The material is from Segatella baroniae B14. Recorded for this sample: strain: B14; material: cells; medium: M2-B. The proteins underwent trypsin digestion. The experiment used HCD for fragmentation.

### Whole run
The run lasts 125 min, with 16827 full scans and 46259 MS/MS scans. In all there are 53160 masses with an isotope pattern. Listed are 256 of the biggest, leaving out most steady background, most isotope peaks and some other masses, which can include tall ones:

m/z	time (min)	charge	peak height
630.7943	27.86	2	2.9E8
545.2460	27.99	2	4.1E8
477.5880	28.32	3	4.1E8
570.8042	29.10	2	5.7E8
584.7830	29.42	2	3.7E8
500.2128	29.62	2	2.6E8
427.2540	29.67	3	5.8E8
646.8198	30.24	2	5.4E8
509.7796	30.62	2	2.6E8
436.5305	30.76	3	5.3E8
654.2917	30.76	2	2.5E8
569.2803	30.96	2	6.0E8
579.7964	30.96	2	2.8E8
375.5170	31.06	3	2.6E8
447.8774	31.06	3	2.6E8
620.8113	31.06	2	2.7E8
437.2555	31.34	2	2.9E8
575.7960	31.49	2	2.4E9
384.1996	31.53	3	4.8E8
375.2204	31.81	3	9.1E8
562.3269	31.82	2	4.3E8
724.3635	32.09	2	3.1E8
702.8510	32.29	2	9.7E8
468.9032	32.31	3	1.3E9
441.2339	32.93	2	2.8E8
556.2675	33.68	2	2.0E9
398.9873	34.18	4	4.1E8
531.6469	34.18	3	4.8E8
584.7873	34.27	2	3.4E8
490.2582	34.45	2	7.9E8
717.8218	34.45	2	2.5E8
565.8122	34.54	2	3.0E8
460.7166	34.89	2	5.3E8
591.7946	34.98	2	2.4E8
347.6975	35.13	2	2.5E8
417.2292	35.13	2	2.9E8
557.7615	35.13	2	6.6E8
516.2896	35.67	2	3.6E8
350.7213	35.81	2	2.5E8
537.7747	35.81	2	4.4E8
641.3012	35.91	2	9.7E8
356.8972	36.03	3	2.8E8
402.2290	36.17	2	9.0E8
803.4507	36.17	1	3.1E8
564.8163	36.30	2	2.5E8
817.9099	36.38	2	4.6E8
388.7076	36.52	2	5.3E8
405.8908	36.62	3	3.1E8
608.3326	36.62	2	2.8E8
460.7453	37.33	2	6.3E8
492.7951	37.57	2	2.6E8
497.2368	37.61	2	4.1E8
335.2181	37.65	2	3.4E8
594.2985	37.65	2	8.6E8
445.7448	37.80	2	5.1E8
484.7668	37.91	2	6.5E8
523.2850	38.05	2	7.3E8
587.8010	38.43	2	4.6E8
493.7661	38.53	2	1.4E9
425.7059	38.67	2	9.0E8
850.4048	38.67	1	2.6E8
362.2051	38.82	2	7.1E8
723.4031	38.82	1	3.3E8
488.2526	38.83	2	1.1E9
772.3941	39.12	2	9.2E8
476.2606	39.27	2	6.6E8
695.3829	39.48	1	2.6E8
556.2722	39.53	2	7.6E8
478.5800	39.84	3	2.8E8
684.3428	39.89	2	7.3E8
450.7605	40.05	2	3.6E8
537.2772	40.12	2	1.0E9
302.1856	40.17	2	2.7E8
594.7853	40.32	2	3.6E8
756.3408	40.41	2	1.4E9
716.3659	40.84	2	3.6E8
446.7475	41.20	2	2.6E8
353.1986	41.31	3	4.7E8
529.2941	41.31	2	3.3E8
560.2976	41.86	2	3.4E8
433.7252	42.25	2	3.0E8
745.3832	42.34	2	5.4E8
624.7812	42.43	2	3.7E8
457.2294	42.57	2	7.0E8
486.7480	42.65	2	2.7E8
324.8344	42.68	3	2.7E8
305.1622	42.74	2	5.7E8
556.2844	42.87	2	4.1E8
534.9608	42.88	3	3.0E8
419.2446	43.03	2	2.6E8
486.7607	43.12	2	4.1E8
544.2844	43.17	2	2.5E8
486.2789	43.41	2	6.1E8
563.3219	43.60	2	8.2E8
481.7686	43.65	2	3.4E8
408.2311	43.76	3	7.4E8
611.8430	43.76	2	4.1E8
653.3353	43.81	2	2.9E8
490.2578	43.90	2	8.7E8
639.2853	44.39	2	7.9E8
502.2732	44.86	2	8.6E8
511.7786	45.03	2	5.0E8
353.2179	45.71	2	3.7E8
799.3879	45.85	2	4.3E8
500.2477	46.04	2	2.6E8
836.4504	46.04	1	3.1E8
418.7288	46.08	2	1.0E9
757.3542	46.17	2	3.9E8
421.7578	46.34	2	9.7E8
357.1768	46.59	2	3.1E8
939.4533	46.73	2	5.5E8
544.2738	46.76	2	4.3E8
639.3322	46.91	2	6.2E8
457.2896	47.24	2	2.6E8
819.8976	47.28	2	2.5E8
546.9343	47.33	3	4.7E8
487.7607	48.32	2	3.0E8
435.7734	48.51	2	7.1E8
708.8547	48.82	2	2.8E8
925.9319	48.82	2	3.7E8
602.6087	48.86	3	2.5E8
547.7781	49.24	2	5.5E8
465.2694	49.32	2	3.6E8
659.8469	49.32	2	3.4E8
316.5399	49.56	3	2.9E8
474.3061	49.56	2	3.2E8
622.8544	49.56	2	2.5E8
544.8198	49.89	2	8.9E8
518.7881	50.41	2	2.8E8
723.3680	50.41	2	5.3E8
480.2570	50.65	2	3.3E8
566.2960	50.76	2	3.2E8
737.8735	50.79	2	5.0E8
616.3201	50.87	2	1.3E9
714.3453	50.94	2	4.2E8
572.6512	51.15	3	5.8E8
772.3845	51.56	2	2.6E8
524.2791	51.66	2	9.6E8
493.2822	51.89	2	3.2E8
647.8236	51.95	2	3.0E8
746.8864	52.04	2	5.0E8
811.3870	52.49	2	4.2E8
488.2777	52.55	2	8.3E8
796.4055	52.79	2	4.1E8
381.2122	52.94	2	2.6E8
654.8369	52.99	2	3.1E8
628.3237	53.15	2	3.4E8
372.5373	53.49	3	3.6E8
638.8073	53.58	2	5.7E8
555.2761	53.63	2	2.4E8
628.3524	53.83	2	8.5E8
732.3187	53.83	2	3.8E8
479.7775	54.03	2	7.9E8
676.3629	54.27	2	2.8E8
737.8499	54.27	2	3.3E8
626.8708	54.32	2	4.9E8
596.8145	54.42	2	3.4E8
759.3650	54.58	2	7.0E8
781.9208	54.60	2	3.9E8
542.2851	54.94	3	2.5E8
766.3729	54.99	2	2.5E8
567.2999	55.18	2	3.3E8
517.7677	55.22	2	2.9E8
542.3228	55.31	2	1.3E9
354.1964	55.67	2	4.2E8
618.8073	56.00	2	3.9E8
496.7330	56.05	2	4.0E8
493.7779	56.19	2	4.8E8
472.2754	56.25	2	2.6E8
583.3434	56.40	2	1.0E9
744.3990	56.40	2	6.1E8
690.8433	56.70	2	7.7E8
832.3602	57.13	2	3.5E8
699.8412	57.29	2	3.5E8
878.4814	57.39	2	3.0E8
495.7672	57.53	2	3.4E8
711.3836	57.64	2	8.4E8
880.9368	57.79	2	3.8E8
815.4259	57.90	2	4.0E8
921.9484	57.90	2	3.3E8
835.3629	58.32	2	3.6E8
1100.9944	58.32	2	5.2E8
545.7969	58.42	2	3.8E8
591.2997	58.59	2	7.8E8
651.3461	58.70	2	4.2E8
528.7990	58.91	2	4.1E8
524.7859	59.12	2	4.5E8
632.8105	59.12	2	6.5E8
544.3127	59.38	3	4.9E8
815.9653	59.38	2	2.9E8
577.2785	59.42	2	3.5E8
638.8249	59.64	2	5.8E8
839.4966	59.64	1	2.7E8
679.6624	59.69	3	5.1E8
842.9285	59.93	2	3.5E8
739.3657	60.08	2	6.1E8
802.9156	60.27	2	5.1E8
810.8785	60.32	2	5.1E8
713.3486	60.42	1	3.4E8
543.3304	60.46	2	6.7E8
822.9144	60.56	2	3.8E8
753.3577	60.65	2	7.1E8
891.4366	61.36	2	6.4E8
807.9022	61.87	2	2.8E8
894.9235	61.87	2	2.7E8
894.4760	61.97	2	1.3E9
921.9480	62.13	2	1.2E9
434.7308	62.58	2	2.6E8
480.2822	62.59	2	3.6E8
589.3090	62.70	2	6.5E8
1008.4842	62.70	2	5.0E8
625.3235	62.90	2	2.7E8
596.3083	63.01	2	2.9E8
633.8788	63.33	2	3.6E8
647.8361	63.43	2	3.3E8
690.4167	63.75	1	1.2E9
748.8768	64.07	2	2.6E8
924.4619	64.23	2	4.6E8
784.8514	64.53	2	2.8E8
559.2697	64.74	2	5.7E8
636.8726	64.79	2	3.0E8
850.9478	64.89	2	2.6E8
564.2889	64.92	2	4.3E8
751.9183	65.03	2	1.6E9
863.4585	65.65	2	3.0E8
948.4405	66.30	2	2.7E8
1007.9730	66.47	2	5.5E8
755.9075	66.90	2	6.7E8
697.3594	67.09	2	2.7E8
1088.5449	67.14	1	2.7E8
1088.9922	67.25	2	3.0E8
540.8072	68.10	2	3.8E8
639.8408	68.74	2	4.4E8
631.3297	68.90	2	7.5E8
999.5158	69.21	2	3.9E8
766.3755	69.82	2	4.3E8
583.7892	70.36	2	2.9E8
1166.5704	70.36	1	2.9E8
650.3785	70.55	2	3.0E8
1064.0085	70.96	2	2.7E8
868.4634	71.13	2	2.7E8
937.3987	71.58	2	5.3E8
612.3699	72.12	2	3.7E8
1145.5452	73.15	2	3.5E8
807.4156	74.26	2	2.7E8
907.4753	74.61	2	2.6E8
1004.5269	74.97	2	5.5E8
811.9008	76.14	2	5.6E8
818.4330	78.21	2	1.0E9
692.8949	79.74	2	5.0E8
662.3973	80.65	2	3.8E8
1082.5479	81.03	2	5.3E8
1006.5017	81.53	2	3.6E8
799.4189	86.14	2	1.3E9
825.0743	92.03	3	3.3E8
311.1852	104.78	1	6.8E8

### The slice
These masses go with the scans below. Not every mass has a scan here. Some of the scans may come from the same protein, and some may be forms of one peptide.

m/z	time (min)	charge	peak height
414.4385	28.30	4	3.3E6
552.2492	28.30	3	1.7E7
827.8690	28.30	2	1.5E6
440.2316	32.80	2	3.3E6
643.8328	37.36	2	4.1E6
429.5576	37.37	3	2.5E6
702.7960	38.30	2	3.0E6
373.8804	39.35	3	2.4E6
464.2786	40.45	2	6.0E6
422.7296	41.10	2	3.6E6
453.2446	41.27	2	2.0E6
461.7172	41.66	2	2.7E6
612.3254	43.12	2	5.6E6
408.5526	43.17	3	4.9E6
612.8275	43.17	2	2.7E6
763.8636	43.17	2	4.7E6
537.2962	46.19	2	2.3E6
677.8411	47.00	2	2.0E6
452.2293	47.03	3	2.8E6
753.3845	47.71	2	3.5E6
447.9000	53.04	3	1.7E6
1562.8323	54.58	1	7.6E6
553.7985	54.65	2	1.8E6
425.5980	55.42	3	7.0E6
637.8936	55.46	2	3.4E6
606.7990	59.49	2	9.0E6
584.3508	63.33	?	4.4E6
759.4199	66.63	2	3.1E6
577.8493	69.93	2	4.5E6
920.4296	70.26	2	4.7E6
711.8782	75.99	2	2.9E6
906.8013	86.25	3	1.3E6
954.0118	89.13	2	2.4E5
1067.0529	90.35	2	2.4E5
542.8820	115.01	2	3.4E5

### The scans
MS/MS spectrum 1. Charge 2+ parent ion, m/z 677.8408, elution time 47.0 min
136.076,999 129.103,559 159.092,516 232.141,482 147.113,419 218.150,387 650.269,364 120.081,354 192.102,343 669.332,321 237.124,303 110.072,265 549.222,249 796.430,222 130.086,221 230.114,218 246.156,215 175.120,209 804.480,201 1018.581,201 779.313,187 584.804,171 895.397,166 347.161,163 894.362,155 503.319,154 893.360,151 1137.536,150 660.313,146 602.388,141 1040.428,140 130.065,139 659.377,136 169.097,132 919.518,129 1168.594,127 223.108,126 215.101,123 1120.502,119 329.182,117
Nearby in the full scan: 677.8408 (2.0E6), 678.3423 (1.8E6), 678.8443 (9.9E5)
Labelled peaks:
  147.11 y1
  218.15 y2
  659.38 y6
  796.43 y7
  1168.59 y11
  584.80 y11++
  895.40 b8
  1137.54 b10
  129.10 y1-H2O
  130.09 y1-NH3
  329.18 y3-H2O
  1120.50 b10-NH3
  669.33 p-NH3++
  110.07 immonium H
  159.09 immonium W
ID: WSDGLHQAIEAK
ID confidence: 99%
Close rivals: none

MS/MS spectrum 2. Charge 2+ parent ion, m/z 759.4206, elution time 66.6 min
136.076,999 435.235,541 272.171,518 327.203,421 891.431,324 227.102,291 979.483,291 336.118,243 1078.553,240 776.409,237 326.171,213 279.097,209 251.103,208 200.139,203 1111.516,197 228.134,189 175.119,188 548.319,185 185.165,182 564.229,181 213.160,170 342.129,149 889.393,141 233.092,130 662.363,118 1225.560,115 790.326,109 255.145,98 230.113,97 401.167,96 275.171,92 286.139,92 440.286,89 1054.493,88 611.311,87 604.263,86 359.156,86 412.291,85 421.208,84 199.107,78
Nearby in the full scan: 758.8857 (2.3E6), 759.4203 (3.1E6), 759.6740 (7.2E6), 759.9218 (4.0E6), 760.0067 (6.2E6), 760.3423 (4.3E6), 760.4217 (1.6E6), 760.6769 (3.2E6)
Labelled peaks:
  275.17 y3
  979.48 y9
  1078.55 y10
  213.16 b2
  327.20 b3
  440.29 b4
  200.14 y2-H2O
  185.17 a2
  412.29 a4
ID: VLNIVTNNDFIGAK
ID confidence: 90%
Close rivals: none

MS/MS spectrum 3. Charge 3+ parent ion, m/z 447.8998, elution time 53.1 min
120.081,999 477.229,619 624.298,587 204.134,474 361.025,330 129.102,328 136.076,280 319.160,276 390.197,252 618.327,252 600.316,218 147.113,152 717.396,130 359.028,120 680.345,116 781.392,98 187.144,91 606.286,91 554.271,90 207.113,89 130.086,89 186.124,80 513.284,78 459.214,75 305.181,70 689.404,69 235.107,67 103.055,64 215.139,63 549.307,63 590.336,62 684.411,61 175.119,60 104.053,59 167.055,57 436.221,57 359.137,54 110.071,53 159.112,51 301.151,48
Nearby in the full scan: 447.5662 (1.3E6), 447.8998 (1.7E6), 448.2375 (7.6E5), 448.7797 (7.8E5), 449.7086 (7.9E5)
Labelled peaks:
  147.11 y1
  204.13 y2
  319.16 y3
  390.20 y4
  477.23 y5
  624.30 y6
  618.33 b6
  717.40 b7
  129.10 y1-H2O
  130.09 y1-NH3
  186.12 y2-H2O
  301.15 y3-H2O
  459.21 y5-H2O
  606.29 y6-H2O
  207.11 b4-NH3++
  513.28 b5-H2O
  600.32 b6-H2O
  590.34 a6
  689.40 a7
  235.11 int FS
  104.05 immonium M
  120.08 immonium F
ID: KIGMTSVFSADGK picked at isotope +1
ID confidence: 99%
Close rivals: none

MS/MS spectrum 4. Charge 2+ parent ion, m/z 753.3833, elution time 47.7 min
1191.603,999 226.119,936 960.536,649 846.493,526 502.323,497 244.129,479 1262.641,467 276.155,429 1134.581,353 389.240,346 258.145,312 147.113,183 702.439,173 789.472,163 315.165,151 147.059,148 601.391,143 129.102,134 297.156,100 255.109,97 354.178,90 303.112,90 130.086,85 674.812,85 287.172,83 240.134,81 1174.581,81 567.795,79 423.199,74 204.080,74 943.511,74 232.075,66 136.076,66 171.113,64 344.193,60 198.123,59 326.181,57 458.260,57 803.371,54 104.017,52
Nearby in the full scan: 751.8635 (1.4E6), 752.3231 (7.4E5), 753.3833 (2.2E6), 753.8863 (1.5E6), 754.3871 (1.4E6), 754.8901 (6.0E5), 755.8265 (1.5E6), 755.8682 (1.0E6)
Labelled peaks:
  147.11 y1
  276.16 y2
  389.24 y3
  502.32 y4
  601.39 y5
  702.44 y6
  789.47 y7
  846.49 y8
  960.54 y9
  1134.58 y10
  567.80 y10++
  1191.60 y11
  1262.64 y12
  244.13 b3
  315.17 b4
  129.10 y1-H2O
  130.09 y1-NH3
  258.15 y2-H2O
  943.51 y9-NH3
  1174.58 y11-NH3
  226.12 b3-H2O
  297.16 b4-H2O
  354.18 b5-H2O
  287.17 a4
  171.11 int VA
  204.08 int GC[Propionamide]-CO
  232.08 int GC[Propionamide]
  303.11 int AGC[Propionamide]
ID: GSVAGC[Propionamide]NGSTVLIEK
ID confidence: 90%
Close rivals: none

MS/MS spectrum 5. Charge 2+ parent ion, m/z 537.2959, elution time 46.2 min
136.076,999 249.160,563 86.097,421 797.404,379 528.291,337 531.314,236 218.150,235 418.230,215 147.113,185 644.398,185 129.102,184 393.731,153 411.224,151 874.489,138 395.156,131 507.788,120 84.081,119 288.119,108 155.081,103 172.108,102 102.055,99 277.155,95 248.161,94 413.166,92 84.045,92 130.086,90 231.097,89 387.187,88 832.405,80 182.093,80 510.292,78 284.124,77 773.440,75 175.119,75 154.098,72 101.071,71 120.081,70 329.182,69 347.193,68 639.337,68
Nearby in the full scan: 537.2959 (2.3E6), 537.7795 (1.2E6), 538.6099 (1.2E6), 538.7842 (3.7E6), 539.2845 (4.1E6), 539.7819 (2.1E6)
Labelled peaks:
  147.11 y1
  218.15 y2
  347.19 y3
  418.23 y4
  531.31 y5
  644.40 y6
  773.44 y7
  874.49 y8
  129.10 y1-H2O
  130.09 y1-NH3
  329.18 y3-H2O
  182.09 b2-H2O
  284.12 b3-NH3
  413.17 b4-NH3
  639.34 b6-NH3
  101.07 a1
  172.11 a2
  528.29 p-H2O++
  231.10 int TE
  84.05 immonium E-H2O
  84.08 immonium K-NH3
  86.10 immonium L/I
  102.06 immonium E
ID: QATELLAEAK
ID confidence: 99%
Close rivals: none

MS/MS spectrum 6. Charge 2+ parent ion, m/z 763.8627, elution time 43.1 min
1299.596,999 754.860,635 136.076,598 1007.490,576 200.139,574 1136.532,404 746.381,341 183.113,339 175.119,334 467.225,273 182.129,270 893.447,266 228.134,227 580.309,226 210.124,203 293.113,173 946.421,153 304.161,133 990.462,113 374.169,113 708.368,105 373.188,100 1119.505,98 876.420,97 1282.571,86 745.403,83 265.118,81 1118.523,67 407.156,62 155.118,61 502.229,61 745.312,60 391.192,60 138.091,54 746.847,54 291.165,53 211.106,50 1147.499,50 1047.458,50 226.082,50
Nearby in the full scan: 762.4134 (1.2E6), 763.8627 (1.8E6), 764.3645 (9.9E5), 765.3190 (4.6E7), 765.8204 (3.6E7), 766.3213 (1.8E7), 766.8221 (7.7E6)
Labelled peaks:
  175.12 y1
  304.16 y2
  467.23 y3
  580.31 y4
  708.37 y5
  893.45 y7
  1007.49 y8
  1136.53 y9
  1299.60 y10
  228.13 b2
  876.42 y7-NH3
  990.46 y8-NH3
  1118.52 y9-H2O
  1119.51 y9-NH3
  1282.57 y10-NH3
  210.12 b2-H2O
  211.11 b2-NH3
  373.19 b3-H2O
  374.17 b3-NH3
  502.23 b4-H2O
  745.31 b6-NH3
  200.14 a2
  754.86 p-H2O++
  265.12 int YE-CO
  293.11 int YE
  407.16 int YEN
  136.08 immonium Y
ID: QVYENQGQLYER
ID confidence: 99%
Close rivals: none

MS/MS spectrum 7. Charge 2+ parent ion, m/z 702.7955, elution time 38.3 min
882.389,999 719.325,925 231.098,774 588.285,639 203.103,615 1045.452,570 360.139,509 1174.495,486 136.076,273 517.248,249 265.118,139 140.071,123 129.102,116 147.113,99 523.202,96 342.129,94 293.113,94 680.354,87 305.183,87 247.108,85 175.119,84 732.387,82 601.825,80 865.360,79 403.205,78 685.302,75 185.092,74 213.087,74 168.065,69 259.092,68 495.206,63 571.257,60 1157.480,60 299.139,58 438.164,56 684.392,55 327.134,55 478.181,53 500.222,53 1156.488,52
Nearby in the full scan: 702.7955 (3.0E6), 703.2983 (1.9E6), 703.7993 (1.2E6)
Labelled peaks:
  175.12 y1
  403.21 y3
  517.25 y4
  588.29 y5
  719.33 y6
  882.39 y7
  1045.45 y8
  1174.50 y9
  231.10 b2
  360.14 b3
  523.20 b4
  500.22 y4-NH3
  571.26 y5-NH3
  865.36 y7-NH3
  1156.49 y9-H2O
  213.09 b2-H2O
  342.13 b3-H2O
  203.10 a2
  495.21 a4
  259.09 int EE
  265.12 int EY-CO
  293.11 int EY
  299.14 int YY-CO
  327.13 int YY
  136.08 immonium Y
ID: TEEYYMANNNR
ID confidence: 99%
Close rivals: none

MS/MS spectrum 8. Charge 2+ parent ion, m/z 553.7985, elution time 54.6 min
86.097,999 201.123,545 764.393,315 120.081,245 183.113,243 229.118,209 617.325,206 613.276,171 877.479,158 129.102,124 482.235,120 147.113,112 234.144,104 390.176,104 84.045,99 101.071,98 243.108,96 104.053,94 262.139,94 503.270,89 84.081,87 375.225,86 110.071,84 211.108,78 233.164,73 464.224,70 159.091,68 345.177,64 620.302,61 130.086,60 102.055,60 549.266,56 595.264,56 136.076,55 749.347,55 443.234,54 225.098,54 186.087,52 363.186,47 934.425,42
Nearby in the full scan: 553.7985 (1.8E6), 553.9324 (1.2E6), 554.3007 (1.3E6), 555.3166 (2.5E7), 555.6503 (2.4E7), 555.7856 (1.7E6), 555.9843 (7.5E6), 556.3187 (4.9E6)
Labelled peaks:
  147.11 y1
  262.14 y2
  375.23 y3
  617.33 y5
  764.39 y6
  877.48 y7
  229.12 b2
  129.10 y1-H2O
  130.09 y1-NH3
  211.11 b2-H2O
  102.06 a1
  201.12 a2
  243.11 int NQ
  390.18 int FNQ
  84.05 immonium E-H2O
  84.08 immonium K-NH3
  86.10 immonium L/I
  101.07 immonium Q
  120.08 immonium F
ID: EVIFNQIDK picked at isotope +1
ID confidence: 99%
Close rivals: none

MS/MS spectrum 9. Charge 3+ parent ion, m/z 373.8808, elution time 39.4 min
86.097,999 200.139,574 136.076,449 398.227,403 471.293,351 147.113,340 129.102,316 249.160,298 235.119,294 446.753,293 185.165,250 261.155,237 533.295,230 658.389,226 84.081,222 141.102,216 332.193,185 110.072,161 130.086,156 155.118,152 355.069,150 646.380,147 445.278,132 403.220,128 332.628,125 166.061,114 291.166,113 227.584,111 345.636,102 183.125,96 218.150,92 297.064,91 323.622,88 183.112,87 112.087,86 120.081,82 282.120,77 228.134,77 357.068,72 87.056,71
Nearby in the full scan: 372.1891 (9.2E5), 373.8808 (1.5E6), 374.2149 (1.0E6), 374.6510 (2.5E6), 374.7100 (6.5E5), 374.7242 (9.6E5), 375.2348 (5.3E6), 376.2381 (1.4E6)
Labelled peaks:
  147.11 y1
  218.15 y2
  332.19 y3
  445.28 y4
  658.39 y6
  398.23 y7++
  446.75 y8++
  228.13 b2
  129.10 y1-H2O
  130.09 y1-NH3
  87.06 a1
  200.14 a2
  235.12 int PH
  84.08 immonium K-NH3
  86.10 immonium L/I
  110.07 immonium H
ID: NIPHNVLNAK
ID confidence: 99%
Close rivals: none

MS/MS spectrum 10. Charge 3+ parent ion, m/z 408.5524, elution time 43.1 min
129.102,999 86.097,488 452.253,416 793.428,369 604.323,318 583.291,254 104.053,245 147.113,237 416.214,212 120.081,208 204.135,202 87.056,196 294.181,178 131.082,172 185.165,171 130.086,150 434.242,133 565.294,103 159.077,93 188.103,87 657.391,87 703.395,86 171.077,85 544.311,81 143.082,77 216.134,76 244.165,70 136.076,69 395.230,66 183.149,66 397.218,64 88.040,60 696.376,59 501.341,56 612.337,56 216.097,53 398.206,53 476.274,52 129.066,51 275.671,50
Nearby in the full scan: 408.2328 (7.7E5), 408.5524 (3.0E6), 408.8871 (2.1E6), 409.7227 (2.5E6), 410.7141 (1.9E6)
Labelled peaks:
  147.11 y1
  294.18 y2
  395.23 y3
  452.25 y4
  583.29 y5
  696.38 y6
  793.43 y7
  397.22 y7++
  216.10 b2
  129.10 y1-H2O
  130.09 y1-NH3
  434.24 y4-H2O
  87.06 a1
  188.10 a2
  131.08 int GT-CO
  159.08 int GT
  216.13 int SK
  86.10 immonium L/I
  104.05 immonium M
  120.08 immonium F
ID: NTSKPLMGTFK
ID confidence: 99%
Close rivals: none

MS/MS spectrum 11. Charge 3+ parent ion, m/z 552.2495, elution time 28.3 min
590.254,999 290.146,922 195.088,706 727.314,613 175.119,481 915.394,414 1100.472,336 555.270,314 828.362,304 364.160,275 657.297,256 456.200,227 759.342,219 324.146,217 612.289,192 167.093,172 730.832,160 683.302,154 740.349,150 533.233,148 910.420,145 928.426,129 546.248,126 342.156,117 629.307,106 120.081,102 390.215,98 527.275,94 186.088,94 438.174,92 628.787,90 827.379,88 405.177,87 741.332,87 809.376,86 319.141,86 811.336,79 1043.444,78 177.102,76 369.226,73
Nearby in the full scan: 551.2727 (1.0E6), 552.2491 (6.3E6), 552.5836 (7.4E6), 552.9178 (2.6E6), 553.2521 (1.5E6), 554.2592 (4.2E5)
Labelled peaks:
  175.12 y1
  290.15 y2
  405.18 y3
  533.23 y4
  590.25 y5
  727.31 y6
  364.16 y6++
  828.36 y7
  915.39 y8
  1043.44 y9
  1100.47 y10
  628.79 y12++
  657.30 y13++
  730.83 y14++
  759.34 y15++
  195.09 b2
  342.16 b3
  456.20 b5
  555.27 b6
  612.29 b7
  740.35 b8
  827.38 b9
  928.43 b10
  683.30 b14++
  811.34 y7-NH3
  324.15 b3-H2O
  809.38 b9-H2O
  910.42 b10-H2O
  167.09 a2
  527.28 a6
  546.25 p-H2O+++
  186.09 int GQ
  319.14 int GFGG
  438.17 int HGQD
  120.08 immonium F
ID: HGFGGVGQSTHGQDDR
ID confidence: 99%
Close rivals: none

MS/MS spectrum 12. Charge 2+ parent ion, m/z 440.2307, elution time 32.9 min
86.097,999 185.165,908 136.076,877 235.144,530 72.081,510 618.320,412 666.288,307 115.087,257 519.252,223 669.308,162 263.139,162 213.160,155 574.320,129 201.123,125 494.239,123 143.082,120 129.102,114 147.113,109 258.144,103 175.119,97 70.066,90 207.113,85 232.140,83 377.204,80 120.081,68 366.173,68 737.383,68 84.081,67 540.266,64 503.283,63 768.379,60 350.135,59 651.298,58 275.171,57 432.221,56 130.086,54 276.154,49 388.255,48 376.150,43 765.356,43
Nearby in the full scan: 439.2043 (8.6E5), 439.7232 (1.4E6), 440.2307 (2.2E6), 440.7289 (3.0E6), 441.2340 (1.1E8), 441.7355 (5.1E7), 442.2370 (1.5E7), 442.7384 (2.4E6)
Labelled peaks:
  147.11 y1
  275.17 y2
  388.26 y3
  503.28 y4
  574.32 y5
  737.38 y6
  143.08 b2
  129.10 y1-H2O
  130.09 y1-NH3
  258.14 y2-NH3
  115.09 a2
  350.14 int YAD
  84.08 immonium K-NH3
  86.10 immonium L/I
  136.08 immonium Y
ID: AAYADIQK
ID confidence: 99%
Close rivals: none

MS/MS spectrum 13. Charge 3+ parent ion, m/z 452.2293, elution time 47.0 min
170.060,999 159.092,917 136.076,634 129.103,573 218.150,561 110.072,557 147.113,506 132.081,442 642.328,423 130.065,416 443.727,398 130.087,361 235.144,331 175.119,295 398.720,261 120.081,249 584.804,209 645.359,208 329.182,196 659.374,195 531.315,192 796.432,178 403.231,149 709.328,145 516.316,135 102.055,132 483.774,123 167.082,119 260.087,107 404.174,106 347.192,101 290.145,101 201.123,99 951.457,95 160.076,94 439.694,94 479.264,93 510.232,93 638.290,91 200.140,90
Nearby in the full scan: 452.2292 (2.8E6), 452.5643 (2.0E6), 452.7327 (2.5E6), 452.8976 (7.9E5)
Same neutral mass as scan 1, in a different charge state and at about the same time. Shared peaks include scan 1's y1, y2, y6, y7 and y11++.
Labelled peaks:
  147.11 y1
  218.15 y2
  347.19 y3
  531.32 y5
  659.37 y6
  796.43 y7
  398.72 y7++
  483.77 y9++
  584.80 y11++
  129.10 y1-H2O
  130.09 y1-NH3
  200.14 y2-H2O
  201.12 y2-NH3
  329.18 y3-H2O
  404.17 b7-NH3++
  439.69 b8-NH3++
  260.09 int SDG
  102.06 immonium E
  110.07 immonium H
  159.09 immonium W
ID: WSDGLHQAIEAK
ID confidence: 99%
Close rivals: none

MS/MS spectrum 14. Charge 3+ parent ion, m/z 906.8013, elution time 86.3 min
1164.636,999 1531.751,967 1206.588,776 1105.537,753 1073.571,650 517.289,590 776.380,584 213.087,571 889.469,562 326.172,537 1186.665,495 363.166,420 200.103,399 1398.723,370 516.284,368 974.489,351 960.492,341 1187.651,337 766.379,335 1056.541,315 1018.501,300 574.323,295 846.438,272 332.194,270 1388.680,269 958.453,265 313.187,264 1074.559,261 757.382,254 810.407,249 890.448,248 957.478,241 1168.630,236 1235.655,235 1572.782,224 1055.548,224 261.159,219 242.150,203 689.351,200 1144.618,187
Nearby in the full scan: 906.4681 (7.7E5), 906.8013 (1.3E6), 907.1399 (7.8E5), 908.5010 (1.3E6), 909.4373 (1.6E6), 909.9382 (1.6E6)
Labelled peaks:
  261.16 y2
  332.19 y3
  574.32 y5
  689.35 y6
  776.38 y7
  889.47 y8
  1018.50 y9
  1105.54 y10
  1206.59 y11
  1531.75 y14
  766.38 y14++
  974.49 b8
  1073.57 b9
  1186.67 b10
  1398.72 b12
  757.38 y14-H2O++
  810.41 b7-NH3
  957.48 b8-NH3
  1055.55 b9-H2O
  1056.54 b9-NH3
  1168.63 b10-H2O
  213.09 int PD
  326.17 int LPD
ID: QVNDKELFVLPDITSELSDLEANK picked at isotope +1
ID confidence: 99%
Close rivals: none

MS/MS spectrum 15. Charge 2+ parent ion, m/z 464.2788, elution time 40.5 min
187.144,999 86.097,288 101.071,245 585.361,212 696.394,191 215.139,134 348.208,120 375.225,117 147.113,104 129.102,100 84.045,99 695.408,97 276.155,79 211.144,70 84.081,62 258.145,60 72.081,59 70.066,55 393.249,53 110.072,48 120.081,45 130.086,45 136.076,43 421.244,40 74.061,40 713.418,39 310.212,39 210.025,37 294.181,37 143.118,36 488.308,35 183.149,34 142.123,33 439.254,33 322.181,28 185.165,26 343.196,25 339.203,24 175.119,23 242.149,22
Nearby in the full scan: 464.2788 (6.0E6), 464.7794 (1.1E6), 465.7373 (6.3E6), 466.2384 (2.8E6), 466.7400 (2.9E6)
Labelled peaks:
  147.11 y1
  276.16 y2
  375.23 y3
  488.31 y4
  585.36 y5
  713.42 y6
  215.14 b2
  343.20 b3
  129.10 y1-H2O
  130.09 y1-NH3
  258.15 y2-H2O
  695.41 y6-H2O
  696.39 y6-NH3
  348.21 y6-H2O++
  74.06 a1
  187.14 a2
  183.15 int PI-CO
  211.14 int PI
  242.15 int IQ
  310.21 int PIV
  339.20 int IQP
  439.25 int PIVE
  70.07 immonium P
  72.08 immonium V
  84.05 immonium E-H2O
  84.08 immonium K-NH3
  86.10 immonium L/I
  101.07 immonium Q
ID: TIQPIVEK
ID confidence: 99%
Close rivals: none

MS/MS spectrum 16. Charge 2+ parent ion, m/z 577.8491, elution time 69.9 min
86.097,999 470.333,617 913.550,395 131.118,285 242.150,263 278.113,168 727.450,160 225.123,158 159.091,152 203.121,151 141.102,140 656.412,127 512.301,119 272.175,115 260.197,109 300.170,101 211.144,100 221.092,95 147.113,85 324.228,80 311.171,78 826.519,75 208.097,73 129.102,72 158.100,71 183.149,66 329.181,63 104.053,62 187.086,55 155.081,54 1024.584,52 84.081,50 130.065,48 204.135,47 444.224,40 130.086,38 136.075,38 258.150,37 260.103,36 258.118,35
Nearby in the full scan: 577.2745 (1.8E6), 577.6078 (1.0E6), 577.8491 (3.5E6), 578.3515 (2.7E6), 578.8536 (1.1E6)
Labelled peaks:
  147.11 y1
  260.20 y2
  470.33 y4
  656.41 y5
  727.45 y6
  826.52 y7
  913.55 y8
  242.15 b2
  329.18 b3
  129.10 y1-H2O
  130.09 y1-NH3
  1024.58 y9-NH3
  512.30 y9-H2O++
  225.12 b2-NH3
  311.17 b3-H2O
  183.15 int PI-CO
  211.14 int PI
  324.23 int PII
  444.22 int SVAW
  84.08 immonium K-NH3
  86.10 immonium L/I
  159.09 immonium W
ID: IQSVAWPIIK
ID confidence: 99%
Close rivals: none

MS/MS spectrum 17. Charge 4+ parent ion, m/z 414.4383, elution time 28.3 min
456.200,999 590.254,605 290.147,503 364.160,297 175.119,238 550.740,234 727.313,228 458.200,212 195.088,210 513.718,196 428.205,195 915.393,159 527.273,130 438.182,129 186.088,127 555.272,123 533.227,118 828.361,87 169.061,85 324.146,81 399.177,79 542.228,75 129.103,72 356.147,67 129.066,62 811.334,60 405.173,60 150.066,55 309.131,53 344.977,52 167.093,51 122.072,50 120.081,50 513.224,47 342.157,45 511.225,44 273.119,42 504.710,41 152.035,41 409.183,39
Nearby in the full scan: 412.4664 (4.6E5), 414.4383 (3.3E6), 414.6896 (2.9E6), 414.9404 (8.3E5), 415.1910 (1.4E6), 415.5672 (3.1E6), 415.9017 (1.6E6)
The same neutral mass as scan 11, at another charge and at about the same time. Shared peaks include scan 11's y2, y3, y4, y5, y6, y6++, y7 and y8.
Labelled peaks:
  175.12 y1
  290.15 y2
  405.17 y3
  533.23 y4
  590.25 y5
  727.31 y6
  364.16 y6++
  828.36 y7
  915.39 y8
  458.20 y8++
  550.74 y10++
  195.09 b2
  342.16 b3
  399.18 b4
  456.20 b5
  555.27 b6
  273.12 y2-NH3
  811.33 y7-NH3
  513.22 y9-H2O++
  513.72 y9-NH3++
  542.23 y10-NH3++
  324.15 b3-H2O
  167.09 a2
  428.21 a5
  527.27 a6
  186.09 int GQ
  120.08 immonium F
ID: HGFGGVGQSTHGQDDR
ID confidence: 99%
Close rivals: none

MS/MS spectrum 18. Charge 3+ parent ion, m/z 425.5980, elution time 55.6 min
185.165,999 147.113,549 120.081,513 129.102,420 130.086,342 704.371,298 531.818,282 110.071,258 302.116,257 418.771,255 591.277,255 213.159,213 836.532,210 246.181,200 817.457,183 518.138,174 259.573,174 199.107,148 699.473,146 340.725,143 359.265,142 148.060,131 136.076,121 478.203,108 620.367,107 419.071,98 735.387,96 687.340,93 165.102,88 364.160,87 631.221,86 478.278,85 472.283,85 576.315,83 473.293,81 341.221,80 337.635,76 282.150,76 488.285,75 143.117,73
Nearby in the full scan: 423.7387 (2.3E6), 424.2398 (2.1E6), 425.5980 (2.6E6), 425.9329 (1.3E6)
Labelled peaks:
  147.11 y1
  246.18 y2
  359.27 y3
  699.47 y6
  836.53 y7
  418.77 y7++
  531.82 y9++
  213.16 b2
  576.32 b5
  129.10 y1-H2O
  130.09 y1-NH3
  185.17 a2
  341.22 int NLI
  364.16 int PEH
  478.20 int PEHN
  478.28 int HNLI
  704.37 int PEHNLI
  110.07 immonium H
ID: VIPEHNLILVK
ID confidence: 99%
Close rivals: none

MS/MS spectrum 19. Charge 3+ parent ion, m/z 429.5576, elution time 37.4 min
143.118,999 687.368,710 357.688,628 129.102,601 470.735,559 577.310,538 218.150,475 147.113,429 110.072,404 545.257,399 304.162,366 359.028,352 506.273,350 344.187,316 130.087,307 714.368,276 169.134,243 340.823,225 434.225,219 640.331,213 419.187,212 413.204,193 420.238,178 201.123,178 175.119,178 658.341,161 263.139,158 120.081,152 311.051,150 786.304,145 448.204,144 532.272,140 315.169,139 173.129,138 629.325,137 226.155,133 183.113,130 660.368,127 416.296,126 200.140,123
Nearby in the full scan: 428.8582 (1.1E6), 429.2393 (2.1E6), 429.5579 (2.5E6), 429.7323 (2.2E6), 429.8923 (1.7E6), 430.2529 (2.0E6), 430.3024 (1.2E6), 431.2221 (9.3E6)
Labelled peaks:
  175.12 y1
  304.16 y2
  419.19 y3
  532.27 y4
  629.33 y5
  315.17 y5++
  200.14 b2
  658.34 b6
  183.11 b2-NH3
  640.33 b6-H2O
ID: AKIEDTPIDER
ID confidence: 99%
Close rivals: none

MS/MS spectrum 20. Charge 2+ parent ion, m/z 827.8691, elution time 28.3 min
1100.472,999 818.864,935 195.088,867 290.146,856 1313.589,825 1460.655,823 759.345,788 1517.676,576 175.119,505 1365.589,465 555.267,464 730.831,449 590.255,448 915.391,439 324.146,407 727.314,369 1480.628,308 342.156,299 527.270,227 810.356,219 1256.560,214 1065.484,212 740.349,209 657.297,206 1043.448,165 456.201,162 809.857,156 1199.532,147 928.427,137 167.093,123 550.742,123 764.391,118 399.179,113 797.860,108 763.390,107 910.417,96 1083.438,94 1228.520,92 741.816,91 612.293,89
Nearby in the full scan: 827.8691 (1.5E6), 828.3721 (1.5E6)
The same neutral mass as scan 17, in a different charge state and at about the same time. The peaks in common include scan 17's b5, b6, y1, y2, y5, y6, y8 and y10++.
Labelled peaks:
  175.12 y1
  290.15 y2
  590.26 y5
  727.31 y6
  915.39 y8
  1043.45 y9
  1100.47 y10
  550.74 y10++
  1199.53 y11
  1256.56 y12
  1313.59 y13
  657.30 y13++
  1460.66 y14
  730.83 y14++
  1517.68 y15
  759.35 y15++
  195.09 b2
  342.16 b3
  399.18 b4
  456.20 b5
  555.27 b6
  612.29 b7
  740.35 b8
  928.43 b10
  1065.48 b11
  1365.59 b14
  1480.63 b15
  1083.44 y10-NH3
  324.15 b3-H2O
  810.36 b9-NH3
  910.42 b10-H2O
  167.09 a2
  527.27 a6
  818.86 p-H2O++
ID: HGFGGVGQSTHGQDDR
ID confidence: 99%
Close rivals: none

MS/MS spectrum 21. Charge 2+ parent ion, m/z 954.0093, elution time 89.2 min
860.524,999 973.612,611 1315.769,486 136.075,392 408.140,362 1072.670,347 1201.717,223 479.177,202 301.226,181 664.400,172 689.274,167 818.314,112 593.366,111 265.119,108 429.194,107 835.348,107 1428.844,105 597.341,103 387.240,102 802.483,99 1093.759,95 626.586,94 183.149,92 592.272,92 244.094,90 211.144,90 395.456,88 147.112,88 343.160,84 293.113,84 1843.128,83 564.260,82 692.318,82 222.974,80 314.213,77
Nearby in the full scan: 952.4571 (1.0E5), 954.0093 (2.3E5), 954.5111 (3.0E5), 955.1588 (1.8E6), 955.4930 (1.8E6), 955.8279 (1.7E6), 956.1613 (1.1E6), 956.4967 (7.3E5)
Labelled peaks:
  147.11 y1
  593.37 y5
  664.40 y6
  860.52 y8
  973.61 y9
  1072.67 y10
  1201.72 y11
  1315.77 y12
  1428.84 y13
  293.11 b2
  408.14 b3
  479.18 b4
  835.35 b7
  689.27 b6-NH3
  818.31 b7-NH3
  265.12 a2
  183.15 int LP-CO
  211.14 int LP
  244.09 int NE
  343.16 int NEV
  429.19 int EDAL
  136.08 immonium Y
ID: YEDALNEVLPVAFSIVK
ID confidence: 99%
Close rivals: none

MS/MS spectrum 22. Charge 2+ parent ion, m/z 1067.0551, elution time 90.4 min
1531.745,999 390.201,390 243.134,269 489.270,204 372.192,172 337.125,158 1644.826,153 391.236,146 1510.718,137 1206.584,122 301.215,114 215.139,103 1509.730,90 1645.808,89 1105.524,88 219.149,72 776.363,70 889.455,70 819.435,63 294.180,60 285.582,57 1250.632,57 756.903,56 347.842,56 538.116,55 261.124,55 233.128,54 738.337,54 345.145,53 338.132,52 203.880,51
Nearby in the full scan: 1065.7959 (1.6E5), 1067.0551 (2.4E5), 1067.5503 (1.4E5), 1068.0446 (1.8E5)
Labelled peaks:
  776.36 y7
  889.46 y8
  1105.52 y10
  1206.58 y11
  1531.75 y14
  1644.83 y15
  243.13 b2
  390.20 b3
  489.27 b4
  372.19 b3-H2O
  215.14 a2
ID: ELFVLPDITSELSDLEANK
ID confidence: 90%
Close rivals: none

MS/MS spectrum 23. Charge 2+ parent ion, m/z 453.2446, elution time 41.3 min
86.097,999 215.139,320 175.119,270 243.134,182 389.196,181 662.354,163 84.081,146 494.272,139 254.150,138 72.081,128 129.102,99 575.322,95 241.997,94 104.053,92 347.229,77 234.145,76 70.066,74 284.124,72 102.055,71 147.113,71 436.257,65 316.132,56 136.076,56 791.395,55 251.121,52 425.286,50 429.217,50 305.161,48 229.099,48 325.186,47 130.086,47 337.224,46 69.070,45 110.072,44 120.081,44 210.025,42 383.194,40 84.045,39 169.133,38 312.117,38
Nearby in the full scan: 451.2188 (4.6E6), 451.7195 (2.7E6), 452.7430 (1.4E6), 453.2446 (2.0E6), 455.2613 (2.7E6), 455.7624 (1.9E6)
Labelled peaks:
  147.11 y1
  234.15 y2
  347.23 y3
  575.32 y5
  662.35 y6
  791.40 y7
  243.13 b2
  129.10 y1-H2O
  130.09 y1-NH3
  215.14 a2
  229.10 int PM
  316.13 int SPM
  429.22 int SPMI
  70.07 immonium P
  84.05 immonium E-H2O
  84.08 immonium K-NH3
  86.10 immonium L/I
  102.06 immonium E
  104.05 immonium M
ID: IESPMISK picked at isotope +1
ID confidence: 99%
Close rivals: none

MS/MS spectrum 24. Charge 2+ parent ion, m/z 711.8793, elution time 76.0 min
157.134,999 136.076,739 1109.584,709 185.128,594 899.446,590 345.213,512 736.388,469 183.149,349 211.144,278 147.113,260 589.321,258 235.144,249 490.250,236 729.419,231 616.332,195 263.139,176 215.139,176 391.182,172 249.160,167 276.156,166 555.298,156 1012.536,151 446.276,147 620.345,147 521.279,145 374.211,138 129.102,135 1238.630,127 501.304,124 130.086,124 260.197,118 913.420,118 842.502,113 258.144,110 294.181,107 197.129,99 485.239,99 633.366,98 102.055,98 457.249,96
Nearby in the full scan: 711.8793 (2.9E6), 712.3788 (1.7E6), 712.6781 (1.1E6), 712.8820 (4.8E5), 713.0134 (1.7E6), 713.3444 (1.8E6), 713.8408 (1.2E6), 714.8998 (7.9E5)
Labelled peaks:
  147.11 y1
  276.16 y2
  391.18 y3
  490.25 y4
  589.32 y5
  736.39 y6
  899.45 y7
  1012.54 y8
  1109.58 y9
  555.30 y9++
  1238.63 y10
  185.13 b2
  129.10 y1-H2O
  130.09 y1-NH3
  258.14 y2-H2O
  157.13 a2
  183.15 int PL-CO
  211.14 int PL
  521.28 int PLYF
  620.35 int PLYFV
  102.06 immonium E
  136.08 immonium Y
ID: AIEPLYFVVDEK
ID confidence: 99%
Close rivals: none

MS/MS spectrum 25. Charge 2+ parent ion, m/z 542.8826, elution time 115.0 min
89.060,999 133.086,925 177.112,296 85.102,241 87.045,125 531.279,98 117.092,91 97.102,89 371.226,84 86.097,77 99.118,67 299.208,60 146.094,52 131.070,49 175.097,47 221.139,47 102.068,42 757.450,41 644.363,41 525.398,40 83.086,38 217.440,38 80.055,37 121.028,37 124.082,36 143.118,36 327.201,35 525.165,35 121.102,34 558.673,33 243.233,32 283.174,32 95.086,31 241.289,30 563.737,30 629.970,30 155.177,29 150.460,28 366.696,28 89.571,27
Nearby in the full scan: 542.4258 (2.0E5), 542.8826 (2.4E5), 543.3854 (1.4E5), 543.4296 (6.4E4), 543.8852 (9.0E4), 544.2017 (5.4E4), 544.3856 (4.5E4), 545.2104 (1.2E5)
Labelled peaks: nothing assigned
ID: no confident match

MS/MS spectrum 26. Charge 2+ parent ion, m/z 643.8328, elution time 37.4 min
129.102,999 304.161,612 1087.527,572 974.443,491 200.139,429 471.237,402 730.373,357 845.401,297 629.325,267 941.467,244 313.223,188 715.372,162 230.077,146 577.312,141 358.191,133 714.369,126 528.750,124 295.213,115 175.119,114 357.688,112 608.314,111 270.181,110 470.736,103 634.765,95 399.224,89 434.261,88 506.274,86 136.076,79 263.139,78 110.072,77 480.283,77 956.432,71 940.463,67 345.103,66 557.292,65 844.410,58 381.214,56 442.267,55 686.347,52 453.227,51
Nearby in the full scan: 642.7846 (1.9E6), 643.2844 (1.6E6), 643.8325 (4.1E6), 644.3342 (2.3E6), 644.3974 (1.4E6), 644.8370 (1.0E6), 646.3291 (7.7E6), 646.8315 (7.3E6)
The same neutral mass as scan 19, in a different charge state and at about the same time. Recurring here: scan 19's b2, y1, y2 and y5.
Labelled peaks:
  175.12 y1
  304.16 y2
  629.33 y5
  730.37 y6
  845.40 y7
  974.44 y8
  1087.53 y9
  608.31 y10++
  200.14 b2
  313.22 b3
  442.27 b4
  557.29 b5
  956.43 y8-H2O
  295.21 b3-H2O
ID: AKIEDTPIDER
ID confidence: 99%
Close rivals: none

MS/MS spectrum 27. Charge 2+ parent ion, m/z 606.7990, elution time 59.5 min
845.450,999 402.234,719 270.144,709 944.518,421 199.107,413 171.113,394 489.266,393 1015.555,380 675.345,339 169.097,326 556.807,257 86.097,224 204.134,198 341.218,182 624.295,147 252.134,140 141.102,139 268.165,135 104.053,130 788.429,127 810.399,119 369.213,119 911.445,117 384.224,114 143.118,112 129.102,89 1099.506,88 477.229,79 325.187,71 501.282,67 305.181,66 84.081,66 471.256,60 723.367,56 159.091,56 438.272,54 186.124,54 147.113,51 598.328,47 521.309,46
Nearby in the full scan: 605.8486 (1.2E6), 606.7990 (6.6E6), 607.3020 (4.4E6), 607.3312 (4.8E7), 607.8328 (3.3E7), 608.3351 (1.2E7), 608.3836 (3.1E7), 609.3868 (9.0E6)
Labelled peaks:
  147.11 y1
  204.13 y2
  477.23 y5
  624.30 y6
  723.37 y7
  810.40 y8
  911.45 y9
  1099.51 y11
  171.11 b2
  129.10 y1-H2O
  186.12 y2-H2O
  143.12 a2
  84.08 immonium K-NH3
  86.10 immonium L/I
  104.05 immonium M
ID: IGMTSVFSADGK
ID confidence: 99%
Close rivals: none
Looks chimeric with: TPAVGLWSPTGK [z=2] - b2 199.11, b3 270.14, y3 305.18, b4 369.21, y4 402.23, y5 489.27, y6 675.35, y7 788.43, y8 845.45, y9 944.52, y10 1015.56

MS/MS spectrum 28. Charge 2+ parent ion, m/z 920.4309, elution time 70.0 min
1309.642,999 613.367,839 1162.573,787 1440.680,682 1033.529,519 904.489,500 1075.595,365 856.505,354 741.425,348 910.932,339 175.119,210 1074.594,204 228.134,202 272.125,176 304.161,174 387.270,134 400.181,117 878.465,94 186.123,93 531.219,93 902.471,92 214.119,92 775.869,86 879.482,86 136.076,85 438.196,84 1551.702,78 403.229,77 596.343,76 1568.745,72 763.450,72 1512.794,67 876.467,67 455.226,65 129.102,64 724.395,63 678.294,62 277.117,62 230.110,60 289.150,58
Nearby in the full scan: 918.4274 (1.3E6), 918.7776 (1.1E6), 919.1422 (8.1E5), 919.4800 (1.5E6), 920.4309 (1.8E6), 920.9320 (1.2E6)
Labelled peaks:
  175.12 y1
  304.16 y2
  403.23 y3
  613.37 y5
  741.43 y6
  904.49 y7
  1033.53 y8
  1162.57 y9
  1309.64 y10
  1440.68 y11
  1568.75 y12
  272.13 b3
  400.18 b4
  531.22 b5
  678.29 b6
  596.34 y5-NH3
  724.40 y6-NH3
  1551.70 y12-NH3
  775.87 y12-H2O++
  228.13 int VQ
  277.12 int FE
  136.08 immonium Y
ID: GDVQMFEEYQPLVER
ID confidence: 99%
Close rivals: none

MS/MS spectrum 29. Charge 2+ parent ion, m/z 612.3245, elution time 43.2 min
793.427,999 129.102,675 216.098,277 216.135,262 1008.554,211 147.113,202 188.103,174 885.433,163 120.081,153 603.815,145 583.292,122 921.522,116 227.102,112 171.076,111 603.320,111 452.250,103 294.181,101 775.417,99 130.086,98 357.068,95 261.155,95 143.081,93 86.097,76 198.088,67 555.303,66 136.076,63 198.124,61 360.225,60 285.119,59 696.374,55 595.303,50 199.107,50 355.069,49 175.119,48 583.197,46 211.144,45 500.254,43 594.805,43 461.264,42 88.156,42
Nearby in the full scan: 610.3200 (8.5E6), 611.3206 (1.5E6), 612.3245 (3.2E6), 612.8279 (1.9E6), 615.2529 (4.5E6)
The same neutral mass as scan 10, in a different charge state and at about the same time. Shared peaks include scan 10's b2, y1, y2, y4, y5, y6 and y7.
Labelled peaks:
  147.11 y1
  294.18 y2
  452.25 y4
  583.29 y5
  696.37 y6
  793.43 y7
  921.52 y8
  461.26 y8++
  1008.55 y9
  555.30 y10++
  216.10 b2
  129.10 y1-H2O
  130.09 y1-NH3
  775.42 y7-H2O
  198.09 b2-H2O
  285.12 b3-H2O
  188.10 a2
  603.32 p-H2O++
  603.82 p-NH3++
  198.12 int SK-H2O
  211.14 int PL
  216.14 int SK
  500.25 int PLMGT
  86.10 immonium L/I
  120.08 immonium F
ID: NTSKPLMGTFK
ID confidence: 99%
Close rivals: none

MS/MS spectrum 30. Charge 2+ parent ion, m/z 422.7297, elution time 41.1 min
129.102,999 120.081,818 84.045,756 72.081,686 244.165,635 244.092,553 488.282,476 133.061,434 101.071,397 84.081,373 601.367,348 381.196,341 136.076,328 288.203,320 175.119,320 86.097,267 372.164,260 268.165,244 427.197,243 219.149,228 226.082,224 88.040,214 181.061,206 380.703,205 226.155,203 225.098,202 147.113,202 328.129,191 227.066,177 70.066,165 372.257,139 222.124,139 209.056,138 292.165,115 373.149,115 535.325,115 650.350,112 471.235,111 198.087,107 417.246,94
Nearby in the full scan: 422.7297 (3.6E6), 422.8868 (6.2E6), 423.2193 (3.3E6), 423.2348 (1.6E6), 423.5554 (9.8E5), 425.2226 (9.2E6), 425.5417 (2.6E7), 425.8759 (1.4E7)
Labelled peaks:
  175.12 y1
  288.20 y2
  417.25 y3
  488.28 y4
  601.37 y5
  244.09 b2
  226.08 b2-H2O
  227.07 b2-NH3
  88.04 a1
  84.05 immonium E-H2O
  86.10 immonium L/I
  101.07 immonium Q
ID: DQIAELR
ID confidence: 99%
Close rivals: none

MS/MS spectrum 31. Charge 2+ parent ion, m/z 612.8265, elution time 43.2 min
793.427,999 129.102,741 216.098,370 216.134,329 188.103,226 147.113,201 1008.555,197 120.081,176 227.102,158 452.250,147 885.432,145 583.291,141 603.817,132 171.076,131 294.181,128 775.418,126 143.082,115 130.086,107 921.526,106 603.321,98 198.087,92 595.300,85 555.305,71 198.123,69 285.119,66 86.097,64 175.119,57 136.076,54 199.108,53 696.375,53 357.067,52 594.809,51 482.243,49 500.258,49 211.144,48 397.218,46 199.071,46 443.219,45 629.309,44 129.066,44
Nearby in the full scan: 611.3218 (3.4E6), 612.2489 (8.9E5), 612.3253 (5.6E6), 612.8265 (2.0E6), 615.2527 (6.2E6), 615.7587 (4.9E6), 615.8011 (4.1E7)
Labelled peaks:
  147.11 y1
  294.18 y2
  452.25 y4
  583.29 y5
  696.38 y6
  793.43 y7
  397.22 y7++
  921.53 y8
  1008.56 y9
  555.31 y10++
  216.10 b2
  129.10 y1-H2O
  130.09 y1-NH3
  775.42 y7-H2O
  198.09 b2-H2O
  199.07 b2-NH3
  285.12 b3-H2O
  188.10 a2
  603.32 p-H2O++
  603.82 p-NH3++
  198.12 int SK-H2O
  211.14 int PL
  216.13 int SK
  86.10 immonium L/I
  120.08 immonium F
ID: NTSKPLMGTFK picked at isotope +1
ID confidence: 99%
Close rivals: none

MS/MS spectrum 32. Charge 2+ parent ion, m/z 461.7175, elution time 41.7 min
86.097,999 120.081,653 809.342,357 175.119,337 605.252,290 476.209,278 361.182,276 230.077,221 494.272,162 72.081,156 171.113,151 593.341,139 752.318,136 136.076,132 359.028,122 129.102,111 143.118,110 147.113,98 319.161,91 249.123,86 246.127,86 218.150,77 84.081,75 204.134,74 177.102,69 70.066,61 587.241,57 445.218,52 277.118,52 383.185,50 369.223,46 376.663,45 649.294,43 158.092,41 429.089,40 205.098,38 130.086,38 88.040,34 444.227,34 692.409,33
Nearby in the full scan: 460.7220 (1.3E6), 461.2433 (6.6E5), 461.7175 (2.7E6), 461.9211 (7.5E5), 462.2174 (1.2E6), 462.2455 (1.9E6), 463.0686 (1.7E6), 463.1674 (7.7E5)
Labelled peaks:
  175.12 y1
  361.18 y3
  476.21 y4
  605.25 y5
  752.32 y6
  376.66 y6++
  809.34 y7
  171.11 b2
  158.09 y1-NH3
  587.24 y5-H2O
  143.12 a2
  177.10 int GF-CO
  205.10 int GF
  249.12 int FE-CO
  277.12 int FE
  86.10 immonium L/I
  88.04 immonium D
  120.08 immonium F
ID: LGFEDGER
ID confidence: 99%
Close rivals: none

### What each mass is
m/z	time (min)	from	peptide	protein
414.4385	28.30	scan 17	HGFGGVGQSTHGQDDR	rplC
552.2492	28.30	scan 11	HGFGGVGQSTHGQDDR	rplC
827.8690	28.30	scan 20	HGFGGVGQSTHGQDDR	rplC
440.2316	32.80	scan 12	AAYADIQK	secA
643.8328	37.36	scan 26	AKIEDTPIDER	secA
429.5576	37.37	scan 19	AKIEDTPIDER	secA
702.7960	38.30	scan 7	TEEYYMANNNR	secA
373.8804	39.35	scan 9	NIPHNVLNAK	secA
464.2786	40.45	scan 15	TIQPIVEK	secA
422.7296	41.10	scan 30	DQIAELR	secA
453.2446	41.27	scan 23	IESPMISK picked at isotope +1	secA
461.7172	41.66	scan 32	LGFEDGER	secA
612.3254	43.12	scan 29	NTSKPLMGTFK	rplC
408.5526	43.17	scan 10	NTSKPLMGTFK	rplC
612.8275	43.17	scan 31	NTSKPLMGTFK picked at isotope +1	rplC
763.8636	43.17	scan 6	QVYENQGQLYER	secA
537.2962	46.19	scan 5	QATELLAEAK	secA
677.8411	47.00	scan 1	WSDGLHQAIEAK	secA
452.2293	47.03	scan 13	WSDGLHQAIEAK	secA
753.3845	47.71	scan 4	GSVAGC[Propionamide]NGSTVLIEK	rplC
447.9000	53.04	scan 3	KIGMTSVFSADGK picked at isotope +1	rplC
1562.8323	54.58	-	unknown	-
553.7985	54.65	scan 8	EVIFNQIDK picked at isotope +1	secA
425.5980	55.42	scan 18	VIPEHNLILVK	rplC
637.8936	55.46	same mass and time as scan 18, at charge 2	VIPEHNLILVK	rplC
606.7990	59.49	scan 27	IGMTSVFSADGK	rplC
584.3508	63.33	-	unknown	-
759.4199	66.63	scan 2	VLNIVTNNDFIGAK	secA
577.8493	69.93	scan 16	IQSVAWPIIK	secA
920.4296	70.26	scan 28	GDVQMFEEYQPLVER	secA
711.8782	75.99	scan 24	AIEPLYFVVDEK	secA
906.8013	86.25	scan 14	QVNDKELFVLPDITSELSDLEANK picked at isotope +1	secA
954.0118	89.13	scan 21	YEDALNEVLPVAFSIVK	secA
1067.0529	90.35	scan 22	ELFVLPDITSELSDLEANK	secA
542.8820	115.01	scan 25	unknown	-

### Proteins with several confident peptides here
- Scans 1, 2, 5, 6, 7, 8, 9, 12, 13, 14, 15, 16, 19, 21, 22, 23, 24, 26, 28, 30 and 32: 19 peptides of Protein translocase subunit SecA (secA, D8DT73, Segatella baroniae). These scans cover residues 21-28, 31-38, 64-90, 99-115, 323-337, 345-354, 405-415, 420-431, 448-471, 538-549, 662-671, 774-789, 848-861 and 906-927 of its 1119 residues.
- Scans 3, 4, 10, 11, 17, 18, 20, 27, 29 and 31: 6 peptides of Large ribosomal subunit protein uL3 (rplC, D8E061, Segatella baroniae). These scans cover residues 8-20, 59-69, 123-138 and 179-204 of its 204 residues.